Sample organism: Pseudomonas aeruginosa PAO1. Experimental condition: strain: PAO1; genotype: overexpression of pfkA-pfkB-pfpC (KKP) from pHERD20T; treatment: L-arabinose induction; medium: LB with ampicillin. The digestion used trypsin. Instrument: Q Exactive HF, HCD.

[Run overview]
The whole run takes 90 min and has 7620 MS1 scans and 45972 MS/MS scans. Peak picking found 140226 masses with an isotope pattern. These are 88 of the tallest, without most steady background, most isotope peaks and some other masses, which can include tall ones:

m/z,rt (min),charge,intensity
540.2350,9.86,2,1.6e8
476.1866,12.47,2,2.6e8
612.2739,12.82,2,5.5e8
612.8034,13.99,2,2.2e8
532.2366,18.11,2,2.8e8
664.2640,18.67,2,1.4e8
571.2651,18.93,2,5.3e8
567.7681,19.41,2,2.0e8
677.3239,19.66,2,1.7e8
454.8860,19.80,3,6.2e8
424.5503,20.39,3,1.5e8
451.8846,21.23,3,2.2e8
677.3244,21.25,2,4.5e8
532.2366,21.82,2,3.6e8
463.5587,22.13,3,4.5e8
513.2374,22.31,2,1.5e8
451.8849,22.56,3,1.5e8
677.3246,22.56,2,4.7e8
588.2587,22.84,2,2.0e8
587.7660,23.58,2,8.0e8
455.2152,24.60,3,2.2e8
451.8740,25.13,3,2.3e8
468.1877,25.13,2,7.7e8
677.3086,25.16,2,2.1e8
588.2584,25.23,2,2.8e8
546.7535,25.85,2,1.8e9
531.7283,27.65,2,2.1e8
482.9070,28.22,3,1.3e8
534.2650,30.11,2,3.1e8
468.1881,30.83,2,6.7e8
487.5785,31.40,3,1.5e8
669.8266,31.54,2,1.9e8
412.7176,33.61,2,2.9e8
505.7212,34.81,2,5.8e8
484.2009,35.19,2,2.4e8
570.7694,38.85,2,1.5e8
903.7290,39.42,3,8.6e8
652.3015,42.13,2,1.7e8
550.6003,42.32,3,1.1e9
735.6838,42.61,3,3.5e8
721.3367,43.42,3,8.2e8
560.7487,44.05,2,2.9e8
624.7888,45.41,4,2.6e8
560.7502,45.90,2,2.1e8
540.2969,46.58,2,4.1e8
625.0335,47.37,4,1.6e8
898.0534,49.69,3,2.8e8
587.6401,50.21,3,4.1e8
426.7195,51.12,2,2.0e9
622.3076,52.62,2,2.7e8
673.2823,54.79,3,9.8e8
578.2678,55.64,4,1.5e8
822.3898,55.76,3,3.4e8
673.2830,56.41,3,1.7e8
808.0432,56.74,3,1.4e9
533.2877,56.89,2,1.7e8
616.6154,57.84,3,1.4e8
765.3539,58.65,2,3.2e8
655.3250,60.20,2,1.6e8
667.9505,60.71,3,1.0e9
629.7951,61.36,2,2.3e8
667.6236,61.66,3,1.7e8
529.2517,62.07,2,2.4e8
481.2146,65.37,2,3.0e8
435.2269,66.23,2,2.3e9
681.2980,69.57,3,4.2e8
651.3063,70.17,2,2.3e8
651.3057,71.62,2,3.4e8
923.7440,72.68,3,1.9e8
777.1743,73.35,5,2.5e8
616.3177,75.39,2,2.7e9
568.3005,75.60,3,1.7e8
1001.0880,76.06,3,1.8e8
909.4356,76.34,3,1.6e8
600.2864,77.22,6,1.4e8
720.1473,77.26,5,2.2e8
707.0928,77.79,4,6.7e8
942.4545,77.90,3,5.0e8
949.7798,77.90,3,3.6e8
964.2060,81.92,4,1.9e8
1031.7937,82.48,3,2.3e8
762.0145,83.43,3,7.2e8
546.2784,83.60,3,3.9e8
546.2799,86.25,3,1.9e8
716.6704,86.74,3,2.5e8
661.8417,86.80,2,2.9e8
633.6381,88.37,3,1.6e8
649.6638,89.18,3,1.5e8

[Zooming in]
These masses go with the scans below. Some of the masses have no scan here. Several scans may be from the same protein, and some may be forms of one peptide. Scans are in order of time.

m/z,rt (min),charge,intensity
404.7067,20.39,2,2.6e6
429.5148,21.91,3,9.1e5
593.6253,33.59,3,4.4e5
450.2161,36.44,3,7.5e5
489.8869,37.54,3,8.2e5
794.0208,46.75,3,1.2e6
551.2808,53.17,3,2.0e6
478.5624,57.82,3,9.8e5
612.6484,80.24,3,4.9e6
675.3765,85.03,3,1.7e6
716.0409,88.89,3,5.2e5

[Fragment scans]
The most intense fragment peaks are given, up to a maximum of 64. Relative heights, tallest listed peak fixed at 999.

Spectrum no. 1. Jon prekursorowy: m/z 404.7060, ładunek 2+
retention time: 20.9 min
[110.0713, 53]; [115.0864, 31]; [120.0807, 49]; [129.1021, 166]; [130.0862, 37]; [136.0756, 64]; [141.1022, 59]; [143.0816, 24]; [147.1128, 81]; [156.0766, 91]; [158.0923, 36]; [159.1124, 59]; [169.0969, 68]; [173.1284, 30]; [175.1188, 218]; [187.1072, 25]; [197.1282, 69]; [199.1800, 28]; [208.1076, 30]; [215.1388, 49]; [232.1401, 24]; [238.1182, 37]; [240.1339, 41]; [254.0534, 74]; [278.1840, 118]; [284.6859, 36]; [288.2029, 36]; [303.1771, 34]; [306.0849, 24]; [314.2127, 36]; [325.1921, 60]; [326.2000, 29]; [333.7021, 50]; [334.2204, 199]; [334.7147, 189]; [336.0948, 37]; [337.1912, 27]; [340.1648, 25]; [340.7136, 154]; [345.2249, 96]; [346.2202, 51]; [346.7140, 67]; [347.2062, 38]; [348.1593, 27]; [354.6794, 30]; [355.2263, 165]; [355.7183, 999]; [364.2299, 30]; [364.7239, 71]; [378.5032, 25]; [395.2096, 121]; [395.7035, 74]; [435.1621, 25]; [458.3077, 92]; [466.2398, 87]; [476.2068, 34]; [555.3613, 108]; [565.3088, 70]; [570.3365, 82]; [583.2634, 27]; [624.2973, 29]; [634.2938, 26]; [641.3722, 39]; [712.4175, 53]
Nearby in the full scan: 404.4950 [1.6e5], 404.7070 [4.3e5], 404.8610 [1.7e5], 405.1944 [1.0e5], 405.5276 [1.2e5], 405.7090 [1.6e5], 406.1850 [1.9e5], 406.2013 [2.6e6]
Peptide: unidentified

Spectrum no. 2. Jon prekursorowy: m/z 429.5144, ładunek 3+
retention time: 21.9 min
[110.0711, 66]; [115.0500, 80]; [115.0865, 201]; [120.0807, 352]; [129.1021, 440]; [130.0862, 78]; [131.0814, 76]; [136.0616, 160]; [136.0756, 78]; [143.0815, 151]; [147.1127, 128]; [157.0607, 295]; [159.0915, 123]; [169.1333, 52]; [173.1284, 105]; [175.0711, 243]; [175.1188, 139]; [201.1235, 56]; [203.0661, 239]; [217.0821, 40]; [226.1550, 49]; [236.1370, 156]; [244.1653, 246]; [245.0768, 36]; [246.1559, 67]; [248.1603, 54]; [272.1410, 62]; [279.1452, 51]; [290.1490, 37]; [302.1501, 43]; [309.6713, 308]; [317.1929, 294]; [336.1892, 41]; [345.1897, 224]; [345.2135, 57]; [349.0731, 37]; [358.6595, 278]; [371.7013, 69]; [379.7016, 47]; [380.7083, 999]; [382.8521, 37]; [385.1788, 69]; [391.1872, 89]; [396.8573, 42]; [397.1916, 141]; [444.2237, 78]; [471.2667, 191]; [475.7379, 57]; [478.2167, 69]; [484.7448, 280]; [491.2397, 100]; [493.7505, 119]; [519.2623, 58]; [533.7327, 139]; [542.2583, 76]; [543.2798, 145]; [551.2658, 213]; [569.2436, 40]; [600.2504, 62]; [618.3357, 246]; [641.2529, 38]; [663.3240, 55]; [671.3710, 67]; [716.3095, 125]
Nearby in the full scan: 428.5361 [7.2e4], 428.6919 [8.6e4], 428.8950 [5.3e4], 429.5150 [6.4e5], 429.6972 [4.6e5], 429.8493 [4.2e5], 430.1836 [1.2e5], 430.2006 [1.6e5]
Peptide: SDEWKS[Phospho]ETPK, 90% or SDEWKSET[Phospho]PK, 5%
Fragments explained for the leading candidate: 129.1021: y1-H2O; 244.1653: y2; 175.0711: a2; 203.0661: b2; 551.2658: y9-H3PO4^2+; 543.2798: y5-H3PO4; 533.7327: y8-H2O^2+; 147.1127: y1; 159.0915: immonium W; 493.7505: y8-H3PO4^2+; 130.0862: y1-NH3; 444.2237: internal-EWK; 385.1788: y6^2+; 478.2167: y7^2+; 671.3710: y6-H3PO4; 600.2504: y9^2+; 272.1410: y5-H3PO4^2+; 345.2135: y3; 226.1550: y2-H2O; 396.8573: parent-H3PO4^3+; 336.1892: y6-H3PO4^2+; 641.2529: y5

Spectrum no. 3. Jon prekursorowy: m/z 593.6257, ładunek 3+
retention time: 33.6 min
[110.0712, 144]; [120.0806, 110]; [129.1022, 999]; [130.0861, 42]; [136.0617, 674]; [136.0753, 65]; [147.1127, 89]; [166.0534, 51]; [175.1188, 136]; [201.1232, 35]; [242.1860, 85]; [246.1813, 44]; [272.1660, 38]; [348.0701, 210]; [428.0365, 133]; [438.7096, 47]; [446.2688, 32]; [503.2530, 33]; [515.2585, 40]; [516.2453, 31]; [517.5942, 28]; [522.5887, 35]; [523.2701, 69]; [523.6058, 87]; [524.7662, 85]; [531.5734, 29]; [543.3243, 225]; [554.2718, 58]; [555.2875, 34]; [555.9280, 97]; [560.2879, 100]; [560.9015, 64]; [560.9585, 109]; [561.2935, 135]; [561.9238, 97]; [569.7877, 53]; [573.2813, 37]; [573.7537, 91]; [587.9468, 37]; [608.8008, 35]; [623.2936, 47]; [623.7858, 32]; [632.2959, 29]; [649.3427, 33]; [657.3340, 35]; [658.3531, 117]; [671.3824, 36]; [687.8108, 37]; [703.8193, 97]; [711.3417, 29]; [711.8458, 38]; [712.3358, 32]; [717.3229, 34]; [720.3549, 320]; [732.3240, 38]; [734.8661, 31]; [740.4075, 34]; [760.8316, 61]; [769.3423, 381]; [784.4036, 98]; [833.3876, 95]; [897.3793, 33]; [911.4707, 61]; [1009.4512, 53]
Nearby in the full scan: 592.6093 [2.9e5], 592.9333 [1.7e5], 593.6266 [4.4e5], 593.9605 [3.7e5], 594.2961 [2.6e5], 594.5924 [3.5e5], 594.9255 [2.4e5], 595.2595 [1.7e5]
Peptide: IKYEVHGNS[Phospho]QPSALR, 99%
Peaks accounted for: 769.3423: y13^2+; 720.3549: y13-H3PO4^2+; 543.3243: y5; 110.0712: immonium H; 175.1188: y1; 784.4036: y14-H3PO4^2+; 555.9280: y14^3+; 833.3876: y14^2+; 573.7537: y10^2+; 524.7662: y10-H3PO4^2+; 242.1860: b2; 136.0753: immonium Y; 760.8316: y13-NH3^2+; 911.4707: y9-H3PO4; 569.7877: b10-H3PO4^2+; 1009.4512: y9; 623.2936: y11^2+; 272.1660: y5^2+; 587.9468: parent-NH3^3+; 687.8108: y12^2+; 671.3824: y6; 740.4075: y7-H3PO4; 446.2688: y4

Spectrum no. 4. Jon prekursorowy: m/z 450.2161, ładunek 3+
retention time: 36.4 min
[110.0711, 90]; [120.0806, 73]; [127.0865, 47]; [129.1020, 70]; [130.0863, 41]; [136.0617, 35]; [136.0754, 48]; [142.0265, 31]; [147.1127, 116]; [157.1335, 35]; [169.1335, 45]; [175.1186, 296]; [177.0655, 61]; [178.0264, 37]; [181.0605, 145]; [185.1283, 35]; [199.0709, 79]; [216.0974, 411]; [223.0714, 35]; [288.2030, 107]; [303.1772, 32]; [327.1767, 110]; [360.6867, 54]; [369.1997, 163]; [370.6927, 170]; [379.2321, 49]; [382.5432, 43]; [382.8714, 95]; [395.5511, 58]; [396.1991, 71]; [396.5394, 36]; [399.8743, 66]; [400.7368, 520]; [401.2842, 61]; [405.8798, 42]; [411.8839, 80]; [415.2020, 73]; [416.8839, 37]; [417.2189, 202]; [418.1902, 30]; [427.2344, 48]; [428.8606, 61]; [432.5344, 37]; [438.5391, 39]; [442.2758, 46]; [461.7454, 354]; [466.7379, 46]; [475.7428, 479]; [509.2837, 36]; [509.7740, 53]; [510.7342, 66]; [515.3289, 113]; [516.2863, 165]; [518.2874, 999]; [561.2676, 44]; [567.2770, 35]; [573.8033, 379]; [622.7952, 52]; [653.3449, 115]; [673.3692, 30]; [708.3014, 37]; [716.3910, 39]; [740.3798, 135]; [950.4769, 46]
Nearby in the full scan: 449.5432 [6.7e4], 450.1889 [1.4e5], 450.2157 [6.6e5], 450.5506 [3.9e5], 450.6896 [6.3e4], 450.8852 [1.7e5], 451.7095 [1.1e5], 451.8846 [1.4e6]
Peptide: SQLS[Phospho]LSHVNQR, 99%
Peaks accounted for: 518.2874: y9-H3PO4^2+; 216.0974: b2; 461.7454: y8-H3PO4^2+; 175.1186: y1; 417.2189: y3; 370.6927: y6^2+; 516.2863: y4; 740.3798: y6; 653.3449: y5; 327.1767: y5^2+; 110.0711: immonium H; 199.0709: b2-NH3; 510.7342: y8^2+; 622.7952: y10-NH3^2+; 427.2344: y7^2+; 567.2770: y9^2+; 303.1772: y2

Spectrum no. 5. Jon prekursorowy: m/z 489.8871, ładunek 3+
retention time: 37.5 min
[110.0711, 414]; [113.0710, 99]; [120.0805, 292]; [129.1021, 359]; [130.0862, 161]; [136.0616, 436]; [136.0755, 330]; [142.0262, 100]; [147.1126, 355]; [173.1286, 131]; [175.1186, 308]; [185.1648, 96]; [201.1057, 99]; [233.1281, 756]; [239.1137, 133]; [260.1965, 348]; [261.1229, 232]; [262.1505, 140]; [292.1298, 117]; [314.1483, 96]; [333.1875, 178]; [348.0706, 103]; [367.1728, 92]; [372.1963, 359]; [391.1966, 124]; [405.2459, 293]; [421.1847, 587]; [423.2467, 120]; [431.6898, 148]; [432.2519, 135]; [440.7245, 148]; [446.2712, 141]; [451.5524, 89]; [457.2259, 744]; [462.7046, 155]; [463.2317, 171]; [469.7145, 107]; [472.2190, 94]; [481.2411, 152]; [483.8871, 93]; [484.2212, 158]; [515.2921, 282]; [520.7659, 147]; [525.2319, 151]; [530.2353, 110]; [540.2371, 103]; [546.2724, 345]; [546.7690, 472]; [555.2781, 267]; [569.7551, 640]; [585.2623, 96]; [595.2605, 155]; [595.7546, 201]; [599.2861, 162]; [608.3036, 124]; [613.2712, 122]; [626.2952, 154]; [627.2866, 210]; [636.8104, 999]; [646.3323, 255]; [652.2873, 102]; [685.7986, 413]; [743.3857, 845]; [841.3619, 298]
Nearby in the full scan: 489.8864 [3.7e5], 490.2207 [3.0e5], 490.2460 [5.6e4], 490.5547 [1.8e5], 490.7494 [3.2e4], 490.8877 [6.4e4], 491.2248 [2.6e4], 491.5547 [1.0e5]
Peptide: PYQTHPMS[Phospho]IASR, 99%
Peaks accounted for: 636.8104: y11-H3PO4^2+; 743.3857: y7-H3PO4; 233.1281: a2; 457.2259: parent-H3PO4^3+; 421.1847: y7^2+; 110.0711: immonium H; 685.7986: y11^2+; 372.1963: y7-H3PO4^2+; 136.0755: immonium Y; 175.1186: y1; 841.3619: y7; 515.2921: y5-H3PO4; 555.2781: y10-H3PO4^2+; 646.3323: y6-H3PO4; 261.1229: b2; 627.2866: b5; 595.7546: y10-NH3^2+; 333.1875: y3; 484.2212: parent-H2O^3+ iso1; 462.7046: b8-H3PO4^2+; 595.2605: y5-H2O; 440.7245: y8-H3PO4^2+; 446.2712: y4; 262.1505: y2; 239.1137: internal-TH; 613.2712: y5; 292.1298: internal-YQ; 530.2353: internal-YQTH; 540.2371: y9^2+; 314.1483: b5^2+; 472.2190: b4-H2O; 483.8871: parent-H2O^3+; 367.1728: internal-QTH

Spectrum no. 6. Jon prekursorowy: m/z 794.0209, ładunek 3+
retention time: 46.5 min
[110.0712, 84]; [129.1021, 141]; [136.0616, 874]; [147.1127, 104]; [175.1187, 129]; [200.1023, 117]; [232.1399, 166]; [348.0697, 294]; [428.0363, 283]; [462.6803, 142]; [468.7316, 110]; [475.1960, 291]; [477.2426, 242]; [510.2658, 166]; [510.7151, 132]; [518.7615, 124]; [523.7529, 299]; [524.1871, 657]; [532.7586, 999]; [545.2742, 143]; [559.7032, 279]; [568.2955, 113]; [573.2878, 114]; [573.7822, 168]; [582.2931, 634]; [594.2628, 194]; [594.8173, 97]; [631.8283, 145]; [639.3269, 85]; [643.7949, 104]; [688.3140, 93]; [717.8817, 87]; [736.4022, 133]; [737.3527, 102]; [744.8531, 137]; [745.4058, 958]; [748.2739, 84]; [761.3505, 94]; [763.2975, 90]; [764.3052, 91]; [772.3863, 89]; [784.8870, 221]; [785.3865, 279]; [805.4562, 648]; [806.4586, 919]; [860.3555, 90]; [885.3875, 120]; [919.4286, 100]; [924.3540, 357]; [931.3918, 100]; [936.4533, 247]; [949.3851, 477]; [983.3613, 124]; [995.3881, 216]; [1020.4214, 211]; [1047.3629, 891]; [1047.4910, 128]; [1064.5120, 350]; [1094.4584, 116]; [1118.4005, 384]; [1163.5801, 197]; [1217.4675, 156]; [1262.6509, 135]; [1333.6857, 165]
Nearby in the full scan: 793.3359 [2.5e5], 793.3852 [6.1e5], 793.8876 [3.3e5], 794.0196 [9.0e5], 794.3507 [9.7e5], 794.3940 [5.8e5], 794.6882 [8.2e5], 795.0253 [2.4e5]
Peptide: none found

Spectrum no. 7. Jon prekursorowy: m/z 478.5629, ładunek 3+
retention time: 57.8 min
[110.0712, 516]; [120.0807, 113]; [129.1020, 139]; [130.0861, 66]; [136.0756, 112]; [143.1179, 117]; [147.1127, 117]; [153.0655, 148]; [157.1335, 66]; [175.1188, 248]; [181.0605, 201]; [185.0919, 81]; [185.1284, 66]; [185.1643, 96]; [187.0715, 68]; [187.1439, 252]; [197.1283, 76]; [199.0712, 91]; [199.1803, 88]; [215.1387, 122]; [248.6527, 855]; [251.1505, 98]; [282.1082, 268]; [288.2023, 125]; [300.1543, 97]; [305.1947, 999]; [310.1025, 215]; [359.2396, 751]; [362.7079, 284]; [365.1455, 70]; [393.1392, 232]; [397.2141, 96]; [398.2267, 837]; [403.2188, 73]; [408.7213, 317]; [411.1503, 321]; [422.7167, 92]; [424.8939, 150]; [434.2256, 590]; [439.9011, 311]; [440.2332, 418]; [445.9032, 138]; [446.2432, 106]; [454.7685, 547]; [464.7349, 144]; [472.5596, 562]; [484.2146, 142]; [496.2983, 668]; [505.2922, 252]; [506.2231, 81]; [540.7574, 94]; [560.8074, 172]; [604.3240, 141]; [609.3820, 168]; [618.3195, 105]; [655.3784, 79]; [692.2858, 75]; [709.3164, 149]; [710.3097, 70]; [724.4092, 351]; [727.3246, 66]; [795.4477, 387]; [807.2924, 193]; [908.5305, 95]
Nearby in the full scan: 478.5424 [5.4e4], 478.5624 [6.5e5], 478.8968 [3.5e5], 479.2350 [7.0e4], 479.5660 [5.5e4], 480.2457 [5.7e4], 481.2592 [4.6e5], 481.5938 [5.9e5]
Peptide: QS[Phospho]ETLADIHALR, 75% or QSET[Phospho]LADIHALR, 25%
Fragments explained for the leading candidate: 305.1947: y5^2+; 248.6527: y4^2+; 398.2267: y7^2+; 359.2396: y3; 496.2983: y4; 472.5596: parent-H2O^3+; 454.7685: y8^2+; 110.0712: immonium H; 795.4477: y7; 724.4092: y6; 362.7079: y6^2+; 187.1439: internal-TL-CO; 505.2922: y9^2+; 175.1188: y1; 807.2924: b7-H2O; 560.8074: y10-H2O^2+; 609.3820: y5; 604.3240: y11-H3PO4^2+; 445.9032: parent-H3PO4^3+; 288.2023: y2; 215.1387: internal-TL; 251.1505: internal-IH; 300.1543: internal-LAD; 908.5305: y8; 197.1283: internal-TL-H2O; 187.0715: internal-AD; 185.1284: internal-LA; 157.1335: internal-LA-CO; 727.3246: b7-H3PO4

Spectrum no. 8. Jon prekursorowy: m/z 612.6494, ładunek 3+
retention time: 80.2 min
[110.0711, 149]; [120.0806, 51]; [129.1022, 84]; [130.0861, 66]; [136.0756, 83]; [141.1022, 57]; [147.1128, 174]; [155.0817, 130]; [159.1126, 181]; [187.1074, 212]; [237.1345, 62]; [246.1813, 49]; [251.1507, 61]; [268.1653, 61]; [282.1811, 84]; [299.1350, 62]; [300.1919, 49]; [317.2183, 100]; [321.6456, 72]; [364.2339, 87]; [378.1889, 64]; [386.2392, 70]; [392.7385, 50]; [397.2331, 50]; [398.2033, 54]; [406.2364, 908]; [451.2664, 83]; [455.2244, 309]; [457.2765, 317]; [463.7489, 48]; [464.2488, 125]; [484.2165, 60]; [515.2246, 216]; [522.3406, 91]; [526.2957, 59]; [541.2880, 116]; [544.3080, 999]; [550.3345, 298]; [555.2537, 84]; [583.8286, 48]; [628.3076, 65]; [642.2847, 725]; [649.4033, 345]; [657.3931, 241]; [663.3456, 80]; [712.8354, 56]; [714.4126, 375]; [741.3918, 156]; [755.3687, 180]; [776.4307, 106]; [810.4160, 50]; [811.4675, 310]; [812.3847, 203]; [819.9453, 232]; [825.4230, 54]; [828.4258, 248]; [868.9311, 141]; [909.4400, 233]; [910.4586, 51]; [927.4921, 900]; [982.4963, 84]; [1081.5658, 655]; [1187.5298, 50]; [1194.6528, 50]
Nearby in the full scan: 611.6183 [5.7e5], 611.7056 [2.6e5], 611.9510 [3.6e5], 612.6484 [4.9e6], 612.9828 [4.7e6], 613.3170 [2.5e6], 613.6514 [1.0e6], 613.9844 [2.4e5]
Peptide: VSLLHVYDPGLSAS[Phospho]AVK, 99%
Peaks accounted for: 544.3080: y6-H3PO4; 406.2364: y9-H3PO4^2+; 927.4921: b8; 642.2847: y6; 1081.5658: b10; 714.4126: y8-H3PO4; 649.4033: b6; 457.2765: y5-H3PO4; 811.4675: y9-H3PO4; 455.2244: y9^2+; 550.3345: b5; 657.3931: y7-H3PO4; 909.4400: y9; 819.9453: y16-H3PO4^2+; 515.2246: internal-HVYD; 187.1074: b2; 812.3847: y8; 159.1126: y3^2+; 755.3687: y7; 147.1128: y1; 110.0711: immonium H; 868.9311: y16^2+; 155.0817: internal-PG; 464.2488: b8^2+; 541.2880: b10^2+; 776.4307: y15-H3PO4^2+; 317.2183: y3; 522.3406: a5; 364.2339: internal-LLH; 129.1022: y1-H2O; 282.1811: b3-H2O; 555.2537: y5; 136.0756: immonium Y; 451.2664: internal-SLLH; 663.3456: y13-H3PO4^2+; 321.6456: y6^2+; 386.2392: y4-H3PO4; 130.0861: y1-NH3; 378.1889: y7^2+; 237.1345: internal-HV; 268.1653: internal-PGL; 251.1507: internal-LH; 484.2165: y4; 825.4230: y15^2+; 1194.6528: b11; 1187.5298: y11; 246.1813: y2; 300.1919: b3; 463.7489: y10-H3PO4^2+

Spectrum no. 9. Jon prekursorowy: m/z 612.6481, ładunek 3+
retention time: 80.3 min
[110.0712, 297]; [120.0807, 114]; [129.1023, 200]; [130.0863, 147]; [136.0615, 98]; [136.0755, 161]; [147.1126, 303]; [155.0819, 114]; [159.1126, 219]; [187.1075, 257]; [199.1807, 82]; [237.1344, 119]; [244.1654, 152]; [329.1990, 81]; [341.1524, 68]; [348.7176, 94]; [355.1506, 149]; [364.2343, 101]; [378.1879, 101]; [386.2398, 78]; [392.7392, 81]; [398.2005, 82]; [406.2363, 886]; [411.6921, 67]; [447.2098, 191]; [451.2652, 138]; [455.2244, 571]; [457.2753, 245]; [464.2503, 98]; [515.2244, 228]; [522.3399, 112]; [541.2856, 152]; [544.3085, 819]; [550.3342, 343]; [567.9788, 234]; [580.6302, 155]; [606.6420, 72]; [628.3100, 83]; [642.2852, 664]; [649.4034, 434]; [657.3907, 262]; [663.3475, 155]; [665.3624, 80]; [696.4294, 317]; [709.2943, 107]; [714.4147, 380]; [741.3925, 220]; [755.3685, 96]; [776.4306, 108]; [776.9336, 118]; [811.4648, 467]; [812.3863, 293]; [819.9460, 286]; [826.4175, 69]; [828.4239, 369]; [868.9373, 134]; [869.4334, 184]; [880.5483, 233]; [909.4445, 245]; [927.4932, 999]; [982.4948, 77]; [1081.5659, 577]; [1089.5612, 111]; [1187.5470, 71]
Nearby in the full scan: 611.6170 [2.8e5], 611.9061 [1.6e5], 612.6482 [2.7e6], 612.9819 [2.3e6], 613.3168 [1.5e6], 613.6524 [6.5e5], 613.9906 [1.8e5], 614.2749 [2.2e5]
The same precursor as scan 8 and at about the same time. Recurring here: scan 8's y3^2+, y6, y7, y7^2+, y8, y9, y9^2+ and y16^2+.
Peptide: VSLLHVYDPGLSAS[Phospho]AVK, 99%
Peaks accounted for: 927.4932: b8; 406.2363: y9-H3PO4^2+; 544.3085: y6-H3PO4; 642.2852: y6; 1081.5659: b10; 455.2244: y9^2+; 811.4648: y9-H3PO4; 649.4034: b6; 714.4147: y8-H3PO4; 550.3342: b5; 147.1126: y1; 110.0712: immonium H; 812.3863: y8; 819.9460: y16-H3PO4^2+; 657.3907: y7-H3PO4; 187.1075: b2; 909.4445: y9; 457.2753: y5-H3PO4; 515.2244: internal-HVYD; 159.1126: y3^2+; 129.1023: y1-H2O; 869.4334: y16^2+ iso1; 136.0755: immonium Y; 663.3475: y13-H3PO4^2+; 541.2856: b10^2+; 130.0863: y1-NH3; 451.2652: internal-SLLH; 868.9373: y16^2+; 237.1344: internal-HV; 776.9336: y15-H3PO4^2+ iso1; 155.0819: internal-PG; 522.3399: a5; 1089.5612: y11-H3PO4; 776.4306: y15-H3PO4^2+; 378.1879: y7^2+; 364.2343: internal-LLH; 464.2503: b8^2+; 755.3685: y7; 329.1990: y7-H3PO4^2+; 386.2398: y4-H3PO4; 606.6420: parent-H2O^3+

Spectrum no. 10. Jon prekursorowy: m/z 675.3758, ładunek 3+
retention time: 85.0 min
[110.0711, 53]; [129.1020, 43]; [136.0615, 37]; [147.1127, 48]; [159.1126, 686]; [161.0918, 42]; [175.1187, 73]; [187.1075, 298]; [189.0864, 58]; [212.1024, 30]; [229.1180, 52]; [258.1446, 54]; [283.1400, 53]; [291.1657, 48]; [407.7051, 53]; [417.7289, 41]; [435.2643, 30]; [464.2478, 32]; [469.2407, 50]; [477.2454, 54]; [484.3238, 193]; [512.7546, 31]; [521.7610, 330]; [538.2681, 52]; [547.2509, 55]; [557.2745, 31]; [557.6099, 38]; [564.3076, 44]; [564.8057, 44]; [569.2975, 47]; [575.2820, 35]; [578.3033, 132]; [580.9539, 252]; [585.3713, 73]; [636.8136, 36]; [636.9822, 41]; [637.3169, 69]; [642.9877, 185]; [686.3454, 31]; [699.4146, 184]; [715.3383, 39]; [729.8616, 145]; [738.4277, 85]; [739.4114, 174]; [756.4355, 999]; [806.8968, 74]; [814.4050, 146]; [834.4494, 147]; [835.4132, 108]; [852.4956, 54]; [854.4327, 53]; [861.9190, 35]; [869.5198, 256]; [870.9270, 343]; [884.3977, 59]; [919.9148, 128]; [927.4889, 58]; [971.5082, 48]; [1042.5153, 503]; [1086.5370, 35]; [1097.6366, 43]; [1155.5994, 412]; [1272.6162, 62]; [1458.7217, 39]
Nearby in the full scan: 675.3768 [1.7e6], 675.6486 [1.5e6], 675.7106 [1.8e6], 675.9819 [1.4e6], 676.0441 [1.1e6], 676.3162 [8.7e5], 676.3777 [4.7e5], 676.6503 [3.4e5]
Peptide: TSDSRPAVLDLIGNTPLVR, 99%
Peaks accounted for: 756.4355: y7; 1042.5153: b10; 1155.5994: b11; 521.7610: b10^2+; 869.5198: y8; 484.3238: y4; 699.4146: y6; 739.4114: y7-NH3; 814.4050: b8; 578.3033: b11^2+; 738.4277: y7-H2O; 585.3713: y5; 175.1187: y1; 189.0864: b2; 927.4889: b9; 547.2509: b5; 852.4956: y8-NH3; 407.7051: b8^2+; 229.1180: internal-LD; 569.2975: b11-H2O^2+; 1097.6366: y10; 161.0918: a2; 715.3383: b7; 464.2478: b9^2+; 512.7546: b10-H2O^2+; 435.2643: y8^2+

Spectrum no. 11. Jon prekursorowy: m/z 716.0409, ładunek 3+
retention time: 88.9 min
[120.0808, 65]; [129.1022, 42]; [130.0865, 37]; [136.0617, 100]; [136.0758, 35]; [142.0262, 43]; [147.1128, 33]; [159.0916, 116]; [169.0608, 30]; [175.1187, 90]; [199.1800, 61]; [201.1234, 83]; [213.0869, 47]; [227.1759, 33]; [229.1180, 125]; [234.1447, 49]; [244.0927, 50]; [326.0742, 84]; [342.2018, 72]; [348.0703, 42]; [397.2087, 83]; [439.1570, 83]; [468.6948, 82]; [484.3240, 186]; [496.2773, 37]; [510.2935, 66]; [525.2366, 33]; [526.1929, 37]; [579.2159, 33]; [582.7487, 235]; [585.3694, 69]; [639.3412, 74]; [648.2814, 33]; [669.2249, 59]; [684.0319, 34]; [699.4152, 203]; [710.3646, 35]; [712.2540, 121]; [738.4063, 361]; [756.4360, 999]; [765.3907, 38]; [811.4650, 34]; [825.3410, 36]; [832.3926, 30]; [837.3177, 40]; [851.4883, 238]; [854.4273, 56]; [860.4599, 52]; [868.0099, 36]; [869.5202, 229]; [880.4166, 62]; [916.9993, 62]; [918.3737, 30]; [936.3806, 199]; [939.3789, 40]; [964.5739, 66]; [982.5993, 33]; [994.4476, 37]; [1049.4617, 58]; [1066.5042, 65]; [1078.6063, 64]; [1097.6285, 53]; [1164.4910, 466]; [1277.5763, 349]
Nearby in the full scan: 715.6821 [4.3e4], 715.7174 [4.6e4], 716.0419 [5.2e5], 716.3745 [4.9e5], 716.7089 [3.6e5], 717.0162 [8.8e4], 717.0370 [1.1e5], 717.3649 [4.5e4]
Compared with scan 10, the neutral mass is about 122.00 Da heavier. Recurring here: that scan's y1, y4, y5, y6, y7, y8 and y10. Moved by the same mass, divided by the ion's charge: that scan's b7 to 837.3177, b8 to 936.3806, b8^2+ to 468.6948, b9 to 1049.4617, b9^2+ to 525.2366.
Peptide: [Acetyl]-TS[Phospho]DSRPAVLDLIGNTPLVR, 55% or [Acetyl]-TSDS[Phospho]RPAVLDLIGNTPLVR, 25% or [Acetyl]-T[Phospho]SDSRPAVLDLIGNTPLVR, 15%
Fragments explained for the leading candidate: 756.4360: y7; 1164.4910: b10; 1277.5763: b11; 582.7487: b10^2+; 869.5202: y8; 699.4152: y6; 936.3806: b8; 484.3240: y4; 229.1180: internal-LD; 175.1187: y1; 201.1234: internal-LD-CO; 468.6948: b8^2+; 342.2018: internal-LDL; 585.3694: y5; 880.4166: b16^2+; 199.1800: internal-LI-CO; 669.2249: b5; 1049.4617: b9; 1097.6285: y10; 213.0869: b2-H3PO4; 837.3177: b7; 496.2773: internal-PAVLD; 710.3646: parent-NH3^3+; 525.2366: b9^2+; 982.5993: y9; 227.1759: internal-LI; 918.3737: b8-H2O

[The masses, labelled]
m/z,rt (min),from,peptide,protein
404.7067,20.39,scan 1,no label,-
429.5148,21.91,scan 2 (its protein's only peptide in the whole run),SDEWKS[Phospho]ETPK (site uncertain),Probable peptidase (Q9HZN1) (rests on one peptide)
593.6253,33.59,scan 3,IKYEVHGNS[Phospho]QPSALR,pprB
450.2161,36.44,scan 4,SQLS[Phospho]LSHVNQR,pprB
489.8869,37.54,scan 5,PYQTHPMS[Phospho]IASR,phzG2
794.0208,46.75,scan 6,no label,-
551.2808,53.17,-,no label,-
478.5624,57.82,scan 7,QS[Phospho]ETLADIHALR (site uncertain),phzG2
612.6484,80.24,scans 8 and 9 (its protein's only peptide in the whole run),VSLLHVYDPGLSAS[Phospho]AVK,UspA domain-containing protein (Q9HUE2) (rests on one peptide)
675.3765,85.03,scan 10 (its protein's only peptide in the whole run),TSDSRPAVLDLIGNTPLVR,Cysteine synthase B (Q9I6A1) (rests on one peptide)
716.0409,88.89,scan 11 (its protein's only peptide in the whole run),[Acetyl]-TS[Phospho]DSRPAVLDLIGNTPLVR (site uncertain),Cysteine synthase B (Q9I6A1) (rests on one peptide)

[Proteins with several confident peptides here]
- Scans 3 and 4: 2 peptides of Two-component response regulator PprB (pprB, Q9HWA4). These scans cover residues 137-147 and 165-179 of its 275 residues.
- Scans 5 and 7: 2 peptides of Probable pyridoxamine 5'-phosphate oxidase (phzG2, Q820A5). These scans cover residues 133-156 of its 215 residues.